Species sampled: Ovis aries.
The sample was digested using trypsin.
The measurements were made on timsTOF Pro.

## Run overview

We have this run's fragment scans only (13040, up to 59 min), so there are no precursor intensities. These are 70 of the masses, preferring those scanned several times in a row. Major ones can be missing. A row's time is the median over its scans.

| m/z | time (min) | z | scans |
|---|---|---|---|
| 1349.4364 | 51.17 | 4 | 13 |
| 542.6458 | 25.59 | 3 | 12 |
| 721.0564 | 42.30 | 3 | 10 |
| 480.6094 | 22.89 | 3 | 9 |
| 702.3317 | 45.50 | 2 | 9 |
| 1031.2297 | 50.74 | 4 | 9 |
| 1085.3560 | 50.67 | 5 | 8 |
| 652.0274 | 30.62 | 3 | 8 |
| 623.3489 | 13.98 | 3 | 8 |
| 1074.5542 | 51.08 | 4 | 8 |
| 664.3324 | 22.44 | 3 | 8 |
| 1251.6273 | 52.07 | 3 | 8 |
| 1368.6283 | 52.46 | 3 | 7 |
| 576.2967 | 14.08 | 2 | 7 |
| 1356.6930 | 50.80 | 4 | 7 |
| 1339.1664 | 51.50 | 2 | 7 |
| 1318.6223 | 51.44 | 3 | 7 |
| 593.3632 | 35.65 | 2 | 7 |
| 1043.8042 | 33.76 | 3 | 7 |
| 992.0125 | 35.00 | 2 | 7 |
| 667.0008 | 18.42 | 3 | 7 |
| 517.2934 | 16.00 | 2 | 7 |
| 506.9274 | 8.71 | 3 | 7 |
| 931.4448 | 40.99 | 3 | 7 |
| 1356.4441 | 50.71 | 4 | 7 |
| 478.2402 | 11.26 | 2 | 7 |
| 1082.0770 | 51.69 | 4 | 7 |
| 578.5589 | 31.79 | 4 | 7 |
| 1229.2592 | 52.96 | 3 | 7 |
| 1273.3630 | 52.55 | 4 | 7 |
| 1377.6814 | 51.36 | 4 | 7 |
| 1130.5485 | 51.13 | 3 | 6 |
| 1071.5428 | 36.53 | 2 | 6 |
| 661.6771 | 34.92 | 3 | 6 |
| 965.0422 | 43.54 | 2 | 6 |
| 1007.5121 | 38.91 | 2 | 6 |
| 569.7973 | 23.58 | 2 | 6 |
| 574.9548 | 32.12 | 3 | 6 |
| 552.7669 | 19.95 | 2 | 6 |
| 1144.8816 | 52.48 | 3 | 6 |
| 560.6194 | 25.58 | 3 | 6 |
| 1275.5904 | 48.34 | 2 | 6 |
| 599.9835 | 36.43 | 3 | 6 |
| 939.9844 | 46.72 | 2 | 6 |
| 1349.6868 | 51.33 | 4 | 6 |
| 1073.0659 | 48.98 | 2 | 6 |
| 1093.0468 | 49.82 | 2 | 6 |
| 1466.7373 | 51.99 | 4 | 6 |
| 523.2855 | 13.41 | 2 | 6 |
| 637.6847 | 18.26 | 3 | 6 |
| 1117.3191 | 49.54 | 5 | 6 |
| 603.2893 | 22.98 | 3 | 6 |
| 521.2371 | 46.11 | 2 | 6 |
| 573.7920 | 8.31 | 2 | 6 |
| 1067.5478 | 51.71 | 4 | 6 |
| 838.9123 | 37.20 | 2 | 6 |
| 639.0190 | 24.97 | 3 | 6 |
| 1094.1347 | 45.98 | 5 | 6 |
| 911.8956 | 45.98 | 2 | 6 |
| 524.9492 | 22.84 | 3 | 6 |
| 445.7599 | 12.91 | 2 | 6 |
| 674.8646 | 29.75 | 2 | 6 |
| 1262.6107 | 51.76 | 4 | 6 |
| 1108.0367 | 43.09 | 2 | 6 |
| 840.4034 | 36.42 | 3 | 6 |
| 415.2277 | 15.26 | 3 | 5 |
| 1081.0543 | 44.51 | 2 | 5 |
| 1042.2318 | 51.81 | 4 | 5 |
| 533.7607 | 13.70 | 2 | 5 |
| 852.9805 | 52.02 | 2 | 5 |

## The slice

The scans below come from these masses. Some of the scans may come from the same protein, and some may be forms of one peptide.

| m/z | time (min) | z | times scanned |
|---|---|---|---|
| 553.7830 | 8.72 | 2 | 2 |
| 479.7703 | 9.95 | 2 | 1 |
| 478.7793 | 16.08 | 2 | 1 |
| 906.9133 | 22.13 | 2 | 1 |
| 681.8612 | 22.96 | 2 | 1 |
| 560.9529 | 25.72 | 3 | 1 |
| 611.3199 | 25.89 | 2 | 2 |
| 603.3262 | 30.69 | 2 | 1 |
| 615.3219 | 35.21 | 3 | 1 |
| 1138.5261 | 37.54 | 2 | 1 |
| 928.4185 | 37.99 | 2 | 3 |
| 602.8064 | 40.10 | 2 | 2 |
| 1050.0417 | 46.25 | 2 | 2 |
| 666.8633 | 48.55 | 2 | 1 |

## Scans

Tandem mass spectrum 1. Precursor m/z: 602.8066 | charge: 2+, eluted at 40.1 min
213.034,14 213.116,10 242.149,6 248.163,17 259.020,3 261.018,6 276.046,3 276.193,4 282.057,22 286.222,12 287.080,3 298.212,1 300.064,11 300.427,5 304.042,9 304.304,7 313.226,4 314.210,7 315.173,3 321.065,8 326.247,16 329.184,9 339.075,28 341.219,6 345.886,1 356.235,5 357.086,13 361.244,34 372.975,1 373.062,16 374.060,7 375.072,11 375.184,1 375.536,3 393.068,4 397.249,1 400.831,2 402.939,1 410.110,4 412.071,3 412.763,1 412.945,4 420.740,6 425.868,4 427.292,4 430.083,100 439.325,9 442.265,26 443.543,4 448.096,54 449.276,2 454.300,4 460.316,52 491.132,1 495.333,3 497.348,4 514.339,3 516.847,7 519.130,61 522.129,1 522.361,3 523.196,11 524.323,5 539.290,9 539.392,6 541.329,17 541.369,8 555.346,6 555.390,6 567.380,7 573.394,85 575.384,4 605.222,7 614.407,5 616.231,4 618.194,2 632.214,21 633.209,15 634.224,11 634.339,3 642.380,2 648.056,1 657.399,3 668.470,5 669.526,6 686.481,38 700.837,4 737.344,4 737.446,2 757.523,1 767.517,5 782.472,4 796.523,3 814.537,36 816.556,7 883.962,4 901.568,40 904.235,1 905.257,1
ID: C(+39.99)C(+57.02)SGAIIVLTK (prob. 90%)
Matched peaks:
430.083 b4-18
573.394 y5
519.130 b5
448.096 b4
460.316 y4
901.568 y9
686.481 y6
814.537 y8
361.244 y3
632.214 b6
248.163 y2
373.062 b3-18
304.042 b2
329.184 int SGAI
439.325 int IIVL
314.210 int VLT
555.390 y5-18
242.149 int GAI
668.470 y6-18
427.292 int IVLT
796.523 y8-18
276.046 a2
757.523 y7
298.212 int AII

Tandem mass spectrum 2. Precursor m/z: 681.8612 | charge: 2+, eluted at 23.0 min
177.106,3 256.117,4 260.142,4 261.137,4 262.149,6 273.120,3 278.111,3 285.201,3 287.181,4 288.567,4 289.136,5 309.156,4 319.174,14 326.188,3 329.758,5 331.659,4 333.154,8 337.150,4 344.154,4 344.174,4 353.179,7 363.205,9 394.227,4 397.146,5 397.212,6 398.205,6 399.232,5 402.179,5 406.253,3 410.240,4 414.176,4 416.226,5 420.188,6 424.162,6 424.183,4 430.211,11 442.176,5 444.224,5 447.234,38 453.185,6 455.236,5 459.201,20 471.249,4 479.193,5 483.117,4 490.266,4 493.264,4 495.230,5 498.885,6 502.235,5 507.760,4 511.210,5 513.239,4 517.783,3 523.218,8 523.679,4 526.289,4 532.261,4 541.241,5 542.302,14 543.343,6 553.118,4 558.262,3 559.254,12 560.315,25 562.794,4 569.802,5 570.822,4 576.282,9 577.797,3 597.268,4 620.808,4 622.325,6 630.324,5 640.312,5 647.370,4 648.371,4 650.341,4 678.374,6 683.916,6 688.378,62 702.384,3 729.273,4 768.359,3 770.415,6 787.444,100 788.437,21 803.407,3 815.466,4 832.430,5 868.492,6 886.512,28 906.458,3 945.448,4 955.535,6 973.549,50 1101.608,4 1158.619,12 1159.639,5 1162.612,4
ID: GFGQSVVQIQGSR (prob. 99%)
Matched peaks:
787.444 y7
688.378 y6
973.549 y9
447.234 y4
886.512 y8
560.315 y5
459.201 b5-18
542.302 y5-18
319.174 y3
559.254 b6-17
1158.619 y11
430.211 y4-17
576.282 b6
333.154 int FGQ
770.415 y7-17
262.149 y2
868.492 y8-18
955.535 y9-18
420.188 int FGQS
1101.608 y10
394.227 y7^2
273.120 int GQS
803.407 b8
558.262 b6-18

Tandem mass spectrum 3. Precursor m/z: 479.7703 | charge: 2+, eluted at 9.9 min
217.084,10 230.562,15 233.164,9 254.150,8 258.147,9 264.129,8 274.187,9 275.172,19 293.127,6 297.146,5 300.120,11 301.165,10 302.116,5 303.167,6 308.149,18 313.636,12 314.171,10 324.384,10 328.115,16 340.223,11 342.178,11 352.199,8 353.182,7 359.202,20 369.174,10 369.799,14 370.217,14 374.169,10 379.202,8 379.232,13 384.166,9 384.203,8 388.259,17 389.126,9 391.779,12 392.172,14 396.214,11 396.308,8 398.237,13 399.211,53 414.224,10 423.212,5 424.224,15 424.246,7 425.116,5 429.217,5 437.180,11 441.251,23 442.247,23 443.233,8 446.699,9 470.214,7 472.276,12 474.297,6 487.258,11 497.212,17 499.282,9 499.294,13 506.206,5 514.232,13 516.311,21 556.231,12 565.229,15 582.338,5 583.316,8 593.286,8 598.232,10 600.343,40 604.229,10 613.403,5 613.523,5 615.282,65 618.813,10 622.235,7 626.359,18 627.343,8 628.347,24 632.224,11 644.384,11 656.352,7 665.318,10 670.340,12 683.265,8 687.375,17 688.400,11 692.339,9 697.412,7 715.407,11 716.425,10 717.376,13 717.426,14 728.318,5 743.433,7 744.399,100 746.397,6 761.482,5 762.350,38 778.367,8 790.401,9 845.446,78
ID: ITGSQISPR (prob. 98%)
Matched peaks:
744.399 y7
845.446 y8
600.343 b6
359.202 y3
687.375 b7
670.340 b7-17
487.258 b5
342.178 y3-17
414.224 y8-18^2
374.169 int TGSQ
583.316 b6-17
254.150 b3-18
582.338 y5-18

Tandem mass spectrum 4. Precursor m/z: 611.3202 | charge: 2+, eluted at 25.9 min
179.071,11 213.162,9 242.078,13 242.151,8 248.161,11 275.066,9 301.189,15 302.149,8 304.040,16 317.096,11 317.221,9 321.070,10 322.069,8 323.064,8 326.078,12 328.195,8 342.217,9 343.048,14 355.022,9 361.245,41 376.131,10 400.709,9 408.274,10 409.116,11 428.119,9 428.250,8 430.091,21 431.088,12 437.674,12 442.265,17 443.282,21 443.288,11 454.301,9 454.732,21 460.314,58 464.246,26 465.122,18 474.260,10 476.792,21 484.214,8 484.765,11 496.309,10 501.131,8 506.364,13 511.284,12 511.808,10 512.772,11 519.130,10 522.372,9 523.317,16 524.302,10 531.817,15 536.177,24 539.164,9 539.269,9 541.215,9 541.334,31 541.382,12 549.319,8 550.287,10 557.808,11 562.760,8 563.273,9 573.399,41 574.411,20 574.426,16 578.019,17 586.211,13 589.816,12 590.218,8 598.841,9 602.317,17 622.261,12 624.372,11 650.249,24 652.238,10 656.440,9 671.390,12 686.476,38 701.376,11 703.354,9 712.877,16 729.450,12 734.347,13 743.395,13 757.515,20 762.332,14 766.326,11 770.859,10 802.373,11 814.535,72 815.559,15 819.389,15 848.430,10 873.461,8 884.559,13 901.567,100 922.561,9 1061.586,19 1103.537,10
Compared with scan 1, this peptide measures about 17.03 Da heavier. Shared peaks include scan 1's y2, y3, y4, y5, y6, y7, y8 and y9. Moved by the same mass: scan 1's b2 to 321.070, b4 to 465.122.
ID: C(+57.02)C(+57.02)SGAIIVLTK (prob. 99%)
Matched peaks:
901.567 y9
814.535 y8
460.314 y4
573.399 y5
361.245 y3
686.476 y6
757.515 y7
1061.586 y10
465.122 b4
602.317 precursor-18^2
762.332 b7
884.559 y9-17
248.161 y2
443.288 y4-17
376.131 int C(+57.02)SGA
321.070 b2
242.151 int GAI

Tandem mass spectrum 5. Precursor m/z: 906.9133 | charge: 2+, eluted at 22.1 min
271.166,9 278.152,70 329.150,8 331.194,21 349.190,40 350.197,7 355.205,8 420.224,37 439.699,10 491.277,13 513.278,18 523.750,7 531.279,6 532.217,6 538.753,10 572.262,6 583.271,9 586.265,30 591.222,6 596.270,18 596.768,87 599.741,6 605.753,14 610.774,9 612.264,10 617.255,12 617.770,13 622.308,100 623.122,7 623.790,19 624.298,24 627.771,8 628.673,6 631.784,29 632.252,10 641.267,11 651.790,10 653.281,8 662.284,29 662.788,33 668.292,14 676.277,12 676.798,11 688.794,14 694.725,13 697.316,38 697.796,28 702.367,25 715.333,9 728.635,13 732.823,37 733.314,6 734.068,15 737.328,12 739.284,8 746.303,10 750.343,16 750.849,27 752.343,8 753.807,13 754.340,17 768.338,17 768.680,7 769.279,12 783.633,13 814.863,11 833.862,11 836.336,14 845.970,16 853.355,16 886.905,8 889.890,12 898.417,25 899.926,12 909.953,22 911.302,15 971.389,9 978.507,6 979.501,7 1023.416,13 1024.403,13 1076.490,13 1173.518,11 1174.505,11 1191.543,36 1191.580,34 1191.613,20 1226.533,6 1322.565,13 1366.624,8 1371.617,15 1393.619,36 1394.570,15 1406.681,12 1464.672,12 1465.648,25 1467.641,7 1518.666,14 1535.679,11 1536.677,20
ID: LAEQAERYDDMAAAMK (prob. 99%)
Matched peaks:
622.308 y6
278.152 y2
349.190 y3
697.316 b12^2
420.224 y4
732.823 b13^2
1393.619 b12
1191.543 b10
586.265 y10^2
750.849 y13^2 iso1
898.417 precursor-17^2
624.298 b6-18
1536.677 b14 iso1
596.270 b10^2
768.338 b14^2
750.343 y13^2
1371.617 y12
688.794 b12-17^2
1518.666 b14-17
1322.565 b11
1076.490 b9
737.328 y7
1173.518 b10-18
814.863 y14^2
833.862 b15^2
1174.505 b10-17
1535.679 b14
538.753 b9^2
653.281 b11-17^2

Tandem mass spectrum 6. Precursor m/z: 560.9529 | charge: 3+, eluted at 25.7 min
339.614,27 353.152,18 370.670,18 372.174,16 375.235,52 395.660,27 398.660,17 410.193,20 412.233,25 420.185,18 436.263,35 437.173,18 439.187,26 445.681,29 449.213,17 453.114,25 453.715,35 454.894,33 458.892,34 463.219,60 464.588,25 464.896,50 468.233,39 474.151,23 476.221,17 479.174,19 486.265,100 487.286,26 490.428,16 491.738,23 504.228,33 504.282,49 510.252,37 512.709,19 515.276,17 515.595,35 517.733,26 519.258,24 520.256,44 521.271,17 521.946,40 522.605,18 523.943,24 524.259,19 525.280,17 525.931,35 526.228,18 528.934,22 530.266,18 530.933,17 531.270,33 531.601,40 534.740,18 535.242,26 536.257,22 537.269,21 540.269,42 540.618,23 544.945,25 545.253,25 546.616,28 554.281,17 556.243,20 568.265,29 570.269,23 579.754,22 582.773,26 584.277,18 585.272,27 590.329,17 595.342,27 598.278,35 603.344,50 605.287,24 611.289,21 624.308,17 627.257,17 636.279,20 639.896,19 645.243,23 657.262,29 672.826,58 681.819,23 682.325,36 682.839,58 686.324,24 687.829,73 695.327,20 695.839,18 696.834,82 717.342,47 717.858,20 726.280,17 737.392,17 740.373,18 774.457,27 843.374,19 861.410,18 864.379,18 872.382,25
ID: unassigned

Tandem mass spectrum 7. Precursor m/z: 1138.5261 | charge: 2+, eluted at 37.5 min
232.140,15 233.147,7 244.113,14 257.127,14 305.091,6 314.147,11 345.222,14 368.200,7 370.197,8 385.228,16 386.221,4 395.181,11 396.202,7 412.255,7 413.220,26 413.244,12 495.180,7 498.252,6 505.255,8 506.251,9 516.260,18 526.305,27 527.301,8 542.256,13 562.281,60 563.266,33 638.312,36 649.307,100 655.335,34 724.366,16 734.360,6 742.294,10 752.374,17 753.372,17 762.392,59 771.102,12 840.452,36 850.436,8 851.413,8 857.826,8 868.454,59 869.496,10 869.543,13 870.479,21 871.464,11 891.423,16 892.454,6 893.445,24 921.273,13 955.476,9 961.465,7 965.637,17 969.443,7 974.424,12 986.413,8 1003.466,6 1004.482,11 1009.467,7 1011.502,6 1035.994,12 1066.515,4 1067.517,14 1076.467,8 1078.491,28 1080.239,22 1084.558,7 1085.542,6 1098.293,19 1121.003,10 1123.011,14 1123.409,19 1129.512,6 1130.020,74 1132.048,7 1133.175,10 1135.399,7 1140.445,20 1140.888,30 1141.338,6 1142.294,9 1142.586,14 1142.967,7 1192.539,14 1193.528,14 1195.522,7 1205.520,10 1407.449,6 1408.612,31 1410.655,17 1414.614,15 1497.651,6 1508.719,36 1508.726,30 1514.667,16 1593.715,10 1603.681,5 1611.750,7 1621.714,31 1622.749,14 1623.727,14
ID: GGQAVLENVSEDGEELSGC(+57.02)LGR (prob. 99%)
Matched peaks:
649.307 y6
1130.020 precursor-17^2
562.281 y5
868.454 b9
762.392 y7
840.452 a9
638.312 b7-17
655.335 b7
1408.612 y13
1621.714 y15
526.305 b6
413.220 b5
1514.667 b15
891.423 y8
232.140 y2
1192.539 y11
257.127 int GQA
1067.517 b11-17
345.222 y3
314.147 b4
955.476 b10
850.436 b9-18
851.413 b9-17
505.255 y4
412.255 int QAVL
305.091 int SGC(+57.02)
1003.466 y9-17
1497.651 b15-17
1129.512 precursor-18^2
1603.681 y15-18
1066.515 b11-18

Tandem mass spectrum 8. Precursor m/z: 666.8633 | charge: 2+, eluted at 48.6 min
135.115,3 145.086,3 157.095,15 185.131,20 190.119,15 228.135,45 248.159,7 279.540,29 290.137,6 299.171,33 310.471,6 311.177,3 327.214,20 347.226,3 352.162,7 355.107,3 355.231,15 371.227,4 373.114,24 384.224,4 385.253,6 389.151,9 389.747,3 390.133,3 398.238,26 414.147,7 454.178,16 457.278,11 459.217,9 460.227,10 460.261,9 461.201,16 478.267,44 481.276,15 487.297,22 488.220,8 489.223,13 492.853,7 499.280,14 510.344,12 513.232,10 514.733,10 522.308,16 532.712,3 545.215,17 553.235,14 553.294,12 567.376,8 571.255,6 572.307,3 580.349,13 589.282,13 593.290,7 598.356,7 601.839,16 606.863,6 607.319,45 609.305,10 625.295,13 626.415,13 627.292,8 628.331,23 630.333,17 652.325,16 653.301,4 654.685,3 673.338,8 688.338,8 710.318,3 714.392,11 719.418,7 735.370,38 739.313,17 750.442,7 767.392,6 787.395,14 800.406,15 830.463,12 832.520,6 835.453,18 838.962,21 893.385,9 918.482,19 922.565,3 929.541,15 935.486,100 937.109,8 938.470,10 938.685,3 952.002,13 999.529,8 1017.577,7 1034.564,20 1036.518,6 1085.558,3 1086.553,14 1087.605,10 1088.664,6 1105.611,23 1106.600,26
ID: (+43.01)-AIAVTVQEMVTK (prob. 90%)
Matched peaks:
935.486 y8
228.135 b2
607.319 y5
478.267 y4
735.370 y6
299.171 b3
398.238 b4
1105.611 y10
1034.564 y9
481.276 b5-18
499.280 b5
580.349 b6-18
553.294 y10^2
389.151 int QEM
460.261 y4-18
488.220 int VQEM
598.356 b6
248.159 y2
371.227 int AVTV
1085.558 b10
347.226 y3

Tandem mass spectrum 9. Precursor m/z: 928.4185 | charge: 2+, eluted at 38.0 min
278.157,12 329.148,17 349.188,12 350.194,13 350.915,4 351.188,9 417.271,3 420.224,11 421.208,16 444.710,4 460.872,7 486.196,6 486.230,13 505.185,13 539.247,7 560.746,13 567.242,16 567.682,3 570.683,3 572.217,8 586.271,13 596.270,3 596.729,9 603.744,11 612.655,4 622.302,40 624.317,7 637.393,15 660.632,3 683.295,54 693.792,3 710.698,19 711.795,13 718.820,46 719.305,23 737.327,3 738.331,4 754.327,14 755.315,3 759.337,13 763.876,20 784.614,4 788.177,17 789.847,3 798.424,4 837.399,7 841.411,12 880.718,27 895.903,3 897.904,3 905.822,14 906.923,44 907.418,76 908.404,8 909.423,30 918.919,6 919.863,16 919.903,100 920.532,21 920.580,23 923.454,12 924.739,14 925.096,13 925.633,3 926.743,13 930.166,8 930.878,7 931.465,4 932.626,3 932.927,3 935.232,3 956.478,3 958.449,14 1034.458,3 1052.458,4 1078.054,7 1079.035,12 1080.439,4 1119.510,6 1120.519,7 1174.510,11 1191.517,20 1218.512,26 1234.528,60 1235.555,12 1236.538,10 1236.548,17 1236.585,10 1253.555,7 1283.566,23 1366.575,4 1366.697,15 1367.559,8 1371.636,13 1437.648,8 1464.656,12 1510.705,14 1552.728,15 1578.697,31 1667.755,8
ID: (+43.01)-LAEQAERYDDMAAAMK (prob. 25%)
Matched peaks:
919.903 precursor-17^2
1234.528 b10
683.295 b11^2
718.820 b12^2
622.302 y6
1578.697 b14
329.148 int AEQ
754.327 b13^2
586.271 y10^2
278.157 y2
841.411 b7
349.188 y3
420.224 y4
1120.519 b9 iso1
539.247 b5-17
1119.510 b9
737.327 y7
789.847 b14^2

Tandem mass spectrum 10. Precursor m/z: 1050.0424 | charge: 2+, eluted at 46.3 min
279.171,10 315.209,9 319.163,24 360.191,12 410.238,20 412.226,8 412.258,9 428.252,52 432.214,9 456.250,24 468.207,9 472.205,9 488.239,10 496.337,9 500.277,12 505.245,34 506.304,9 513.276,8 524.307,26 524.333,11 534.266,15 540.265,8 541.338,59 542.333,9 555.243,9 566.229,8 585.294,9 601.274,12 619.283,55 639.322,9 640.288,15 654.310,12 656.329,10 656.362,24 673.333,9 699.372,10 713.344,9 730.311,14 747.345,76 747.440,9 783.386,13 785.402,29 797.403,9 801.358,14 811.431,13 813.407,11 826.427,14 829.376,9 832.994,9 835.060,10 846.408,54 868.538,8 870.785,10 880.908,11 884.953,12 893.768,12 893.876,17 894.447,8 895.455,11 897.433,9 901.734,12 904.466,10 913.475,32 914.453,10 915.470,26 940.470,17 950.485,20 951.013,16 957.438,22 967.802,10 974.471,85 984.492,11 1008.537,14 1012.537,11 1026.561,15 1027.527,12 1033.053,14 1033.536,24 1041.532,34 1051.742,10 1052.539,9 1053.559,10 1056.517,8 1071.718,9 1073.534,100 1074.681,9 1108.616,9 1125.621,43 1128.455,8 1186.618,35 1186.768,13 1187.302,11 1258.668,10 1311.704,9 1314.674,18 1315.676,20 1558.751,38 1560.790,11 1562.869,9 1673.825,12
ID: SIINLDEGALVQVQNWDGK (prob. 99%)
Matched peaks:
1073.534 y9
974.471 y8
747.345 y6
541.338 b5
619.283 y5
846.408 y7
428.252 b4
1125.621 b11
1558.751 y14
1186.618 y10
505.245 y4
1041.532 precursor-17^2
913.475 b9
785.402 b7
524.307 b5-17
319.163 y3
656.362 b6
957.438 y8-17
1315.676 y12 iso1
410.238 b4-18
1314.674 y12
1026.561 b10
1008.537 b10-18
730.311 y6-17
601.274 y5-18
895.455 b9-18
639.322 b6-17
472.205 int NLDE
585.294 y10-17^2
829.376 y7-17
412.258 int ALVQ
1056.517 y9-17

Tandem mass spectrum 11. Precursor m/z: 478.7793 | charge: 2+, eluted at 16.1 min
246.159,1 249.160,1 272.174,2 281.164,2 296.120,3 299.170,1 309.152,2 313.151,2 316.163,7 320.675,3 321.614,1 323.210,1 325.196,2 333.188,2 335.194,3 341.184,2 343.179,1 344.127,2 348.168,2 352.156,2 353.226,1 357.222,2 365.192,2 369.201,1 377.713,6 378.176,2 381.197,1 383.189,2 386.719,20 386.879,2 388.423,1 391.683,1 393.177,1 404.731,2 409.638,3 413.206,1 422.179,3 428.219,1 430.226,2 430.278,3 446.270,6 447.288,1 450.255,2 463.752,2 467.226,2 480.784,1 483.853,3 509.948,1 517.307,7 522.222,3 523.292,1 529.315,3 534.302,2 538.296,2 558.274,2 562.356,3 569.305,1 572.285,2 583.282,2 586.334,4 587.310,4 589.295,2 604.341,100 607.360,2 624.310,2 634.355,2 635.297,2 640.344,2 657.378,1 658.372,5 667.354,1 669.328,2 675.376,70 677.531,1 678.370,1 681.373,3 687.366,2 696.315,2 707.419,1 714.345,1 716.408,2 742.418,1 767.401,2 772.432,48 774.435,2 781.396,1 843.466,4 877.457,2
ID: LAPASALSAR (prob. 99%)
Matched peaks:
604.341 y6
675.376 y7
772.432 y8
386.719 y8^2
517.307 y5
316.163 y3-17
377.713 y8-18^2
446.270 y4
843.466 y9
586.334 y6-18
587.310 y6-17
333.188 y3
657.378 y7-18
246.159 y2

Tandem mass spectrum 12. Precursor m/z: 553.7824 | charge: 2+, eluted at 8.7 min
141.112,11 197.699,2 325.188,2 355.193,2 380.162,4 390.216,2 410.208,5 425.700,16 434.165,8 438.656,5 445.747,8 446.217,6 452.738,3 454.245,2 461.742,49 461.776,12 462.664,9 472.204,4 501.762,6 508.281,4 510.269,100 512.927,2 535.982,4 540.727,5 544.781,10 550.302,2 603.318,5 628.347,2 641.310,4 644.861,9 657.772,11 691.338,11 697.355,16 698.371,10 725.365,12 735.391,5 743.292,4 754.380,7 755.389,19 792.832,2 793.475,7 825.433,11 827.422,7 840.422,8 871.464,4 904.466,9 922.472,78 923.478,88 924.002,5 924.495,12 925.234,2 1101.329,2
ID: SPPAGPARPGAE (prob. 90%)
Matched peaks:
510.269 y11^2
923.478 y10 iso1
922.472 y10
461.742 y10^2
697.355 y7
825.433 y9
544.781 precursor-18^2
904.466 y10-18
754.380 y8
501.762 y11-17^2
410.208 b5
452.738 y10-18^2

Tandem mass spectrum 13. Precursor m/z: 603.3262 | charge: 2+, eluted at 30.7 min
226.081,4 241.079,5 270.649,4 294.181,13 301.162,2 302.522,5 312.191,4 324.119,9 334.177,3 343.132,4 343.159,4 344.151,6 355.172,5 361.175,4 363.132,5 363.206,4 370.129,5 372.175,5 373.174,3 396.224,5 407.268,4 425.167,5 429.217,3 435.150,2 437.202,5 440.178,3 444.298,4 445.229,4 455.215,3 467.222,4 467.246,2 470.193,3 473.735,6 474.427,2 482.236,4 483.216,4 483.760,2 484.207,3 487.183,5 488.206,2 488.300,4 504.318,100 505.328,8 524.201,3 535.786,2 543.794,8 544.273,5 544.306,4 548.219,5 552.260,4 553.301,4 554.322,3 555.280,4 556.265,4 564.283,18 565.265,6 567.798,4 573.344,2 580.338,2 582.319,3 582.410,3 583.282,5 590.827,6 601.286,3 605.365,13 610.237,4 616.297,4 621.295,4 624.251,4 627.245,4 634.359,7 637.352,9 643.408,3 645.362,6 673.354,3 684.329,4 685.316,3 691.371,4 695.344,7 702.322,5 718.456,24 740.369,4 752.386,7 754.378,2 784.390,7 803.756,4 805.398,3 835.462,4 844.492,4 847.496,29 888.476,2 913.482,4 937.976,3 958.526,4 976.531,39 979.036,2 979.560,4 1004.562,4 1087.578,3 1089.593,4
ID: TQEELTPLFK (prob. 99%)
Matched peaks:
504.318 y4
976.531 y8
847.496 y7
718.456 y6
294.181 y2
605.365 y5
543.794 y9-18^2
372.175 int EEL
702.322 b6
583.282 b5-18
407.268 y3
958.526 y8-18
312.191 int LTP
684.329 b6-18
685.316 b6-17
1087.578 y9-17
601.286 b5
470.193 b4-18
488.206 b4

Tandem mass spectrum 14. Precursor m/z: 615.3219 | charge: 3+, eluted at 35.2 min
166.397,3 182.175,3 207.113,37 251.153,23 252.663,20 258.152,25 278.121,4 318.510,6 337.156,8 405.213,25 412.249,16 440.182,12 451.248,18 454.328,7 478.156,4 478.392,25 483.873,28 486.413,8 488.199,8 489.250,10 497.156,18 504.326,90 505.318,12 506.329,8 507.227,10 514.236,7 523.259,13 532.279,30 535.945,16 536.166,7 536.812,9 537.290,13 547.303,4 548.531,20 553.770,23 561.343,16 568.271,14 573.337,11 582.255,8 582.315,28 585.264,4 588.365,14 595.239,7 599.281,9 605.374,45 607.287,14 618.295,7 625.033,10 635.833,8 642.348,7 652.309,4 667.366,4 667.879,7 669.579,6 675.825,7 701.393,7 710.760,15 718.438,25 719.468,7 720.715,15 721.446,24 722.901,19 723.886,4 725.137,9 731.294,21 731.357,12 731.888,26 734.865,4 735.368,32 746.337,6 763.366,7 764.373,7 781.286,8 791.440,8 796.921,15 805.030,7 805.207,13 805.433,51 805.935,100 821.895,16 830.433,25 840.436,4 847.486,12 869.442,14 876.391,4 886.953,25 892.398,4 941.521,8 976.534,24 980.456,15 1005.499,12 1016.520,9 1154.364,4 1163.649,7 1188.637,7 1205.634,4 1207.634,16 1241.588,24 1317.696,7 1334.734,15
Compared with scan 13, this peptide measures about 638.31 Da heavier. Recurring here: that scan's y4, y5, y7 and y8.
ID: AYFEKTQEELTPLFK (prob. 99%)
Matched peaks:
504.326 y4
805.433 y13^2
605.374 y5
207.113 a2
731.888 y12^2
718.438 y6
886.953 y14^2
405.213 int FEK
976.534 y8
252.663 y4^2
722.901 y12-18^2
796.921 y13-17^2
568.271 int YFEK
440.182 int YFE
847.486 y7
488.199 int TQEE
1188.637 y10-17
1205.634 y10
667.366 y11^2
840.436 b14-18^2

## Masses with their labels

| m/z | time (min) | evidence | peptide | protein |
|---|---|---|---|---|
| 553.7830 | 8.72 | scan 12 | SPPAGPARPGAE | RENBP |
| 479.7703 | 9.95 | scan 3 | ITGSQISPR | VWFA domain-containing protein (A0A835ZQ45) |
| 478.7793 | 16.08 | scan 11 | LAPASALSAR | RENBP |
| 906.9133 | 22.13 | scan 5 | LAEQAERYDDMAAAMK | 14-3-3 domain-containing protein (A0A6P7DFS2) |
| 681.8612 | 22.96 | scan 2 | GFGQSVVQIQGSR | VWFA domain-containing protein (A0A835ZQ45) |
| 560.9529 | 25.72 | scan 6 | unassigned | - |
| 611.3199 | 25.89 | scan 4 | C(+57.02)C(+57.02)SGAIIVLTK | Pyruvate kinase (A0A836A8U4) |
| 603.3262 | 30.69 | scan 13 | TQEELTPLFK | Apolipoprotein A-II (A0A6P3E7G9) |
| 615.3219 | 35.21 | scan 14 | AYFEKTQEELTPLFK | Apolipoprotein A-II (A0A6P3E7G9) |
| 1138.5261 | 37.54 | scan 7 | GGQAVLENVSEDGEELSGC(+57.02)LGR | RENBP |
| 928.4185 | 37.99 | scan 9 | (+43.01)-LAEQAERYDDMAAAMK (only a guess) | 14-3-3 domain-containing protein (A0A6P7DFS2), if the peptide is right |
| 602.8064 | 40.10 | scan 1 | C(+39.99)C(+57.02)SGAIIVLTK | Pyruvate kinase (A0A836A8U4) |
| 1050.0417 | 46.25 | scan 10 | SIINLDEGALVQVQNWDGK | FABP4 |
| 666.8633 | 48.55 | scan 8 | (+43.01)-AIAVTVQEMVTK | Uncharacterized protein (A0A6P3E171) |

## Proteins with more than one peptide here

- Scans 2 and 3: 2 peptides of VWFA domain-containing protein (JEQ12_012551, A0A835ZQ45). These scans cover residues 33-45 and 571-579 of its 1152 residues.
- Scans 7, 11 and 12: 3 peptides of Renin binding protein (RENBP, A0AC11CIR3). These scans cover residues 231-252 and 411-432 of its 432 residues.
- Scans 13 and 14: 2 peptides of Apolipoprotein A-II (JEQ12_001099, A0A6P3E7G9). These scans cover residues 63-77 of its 100 residues.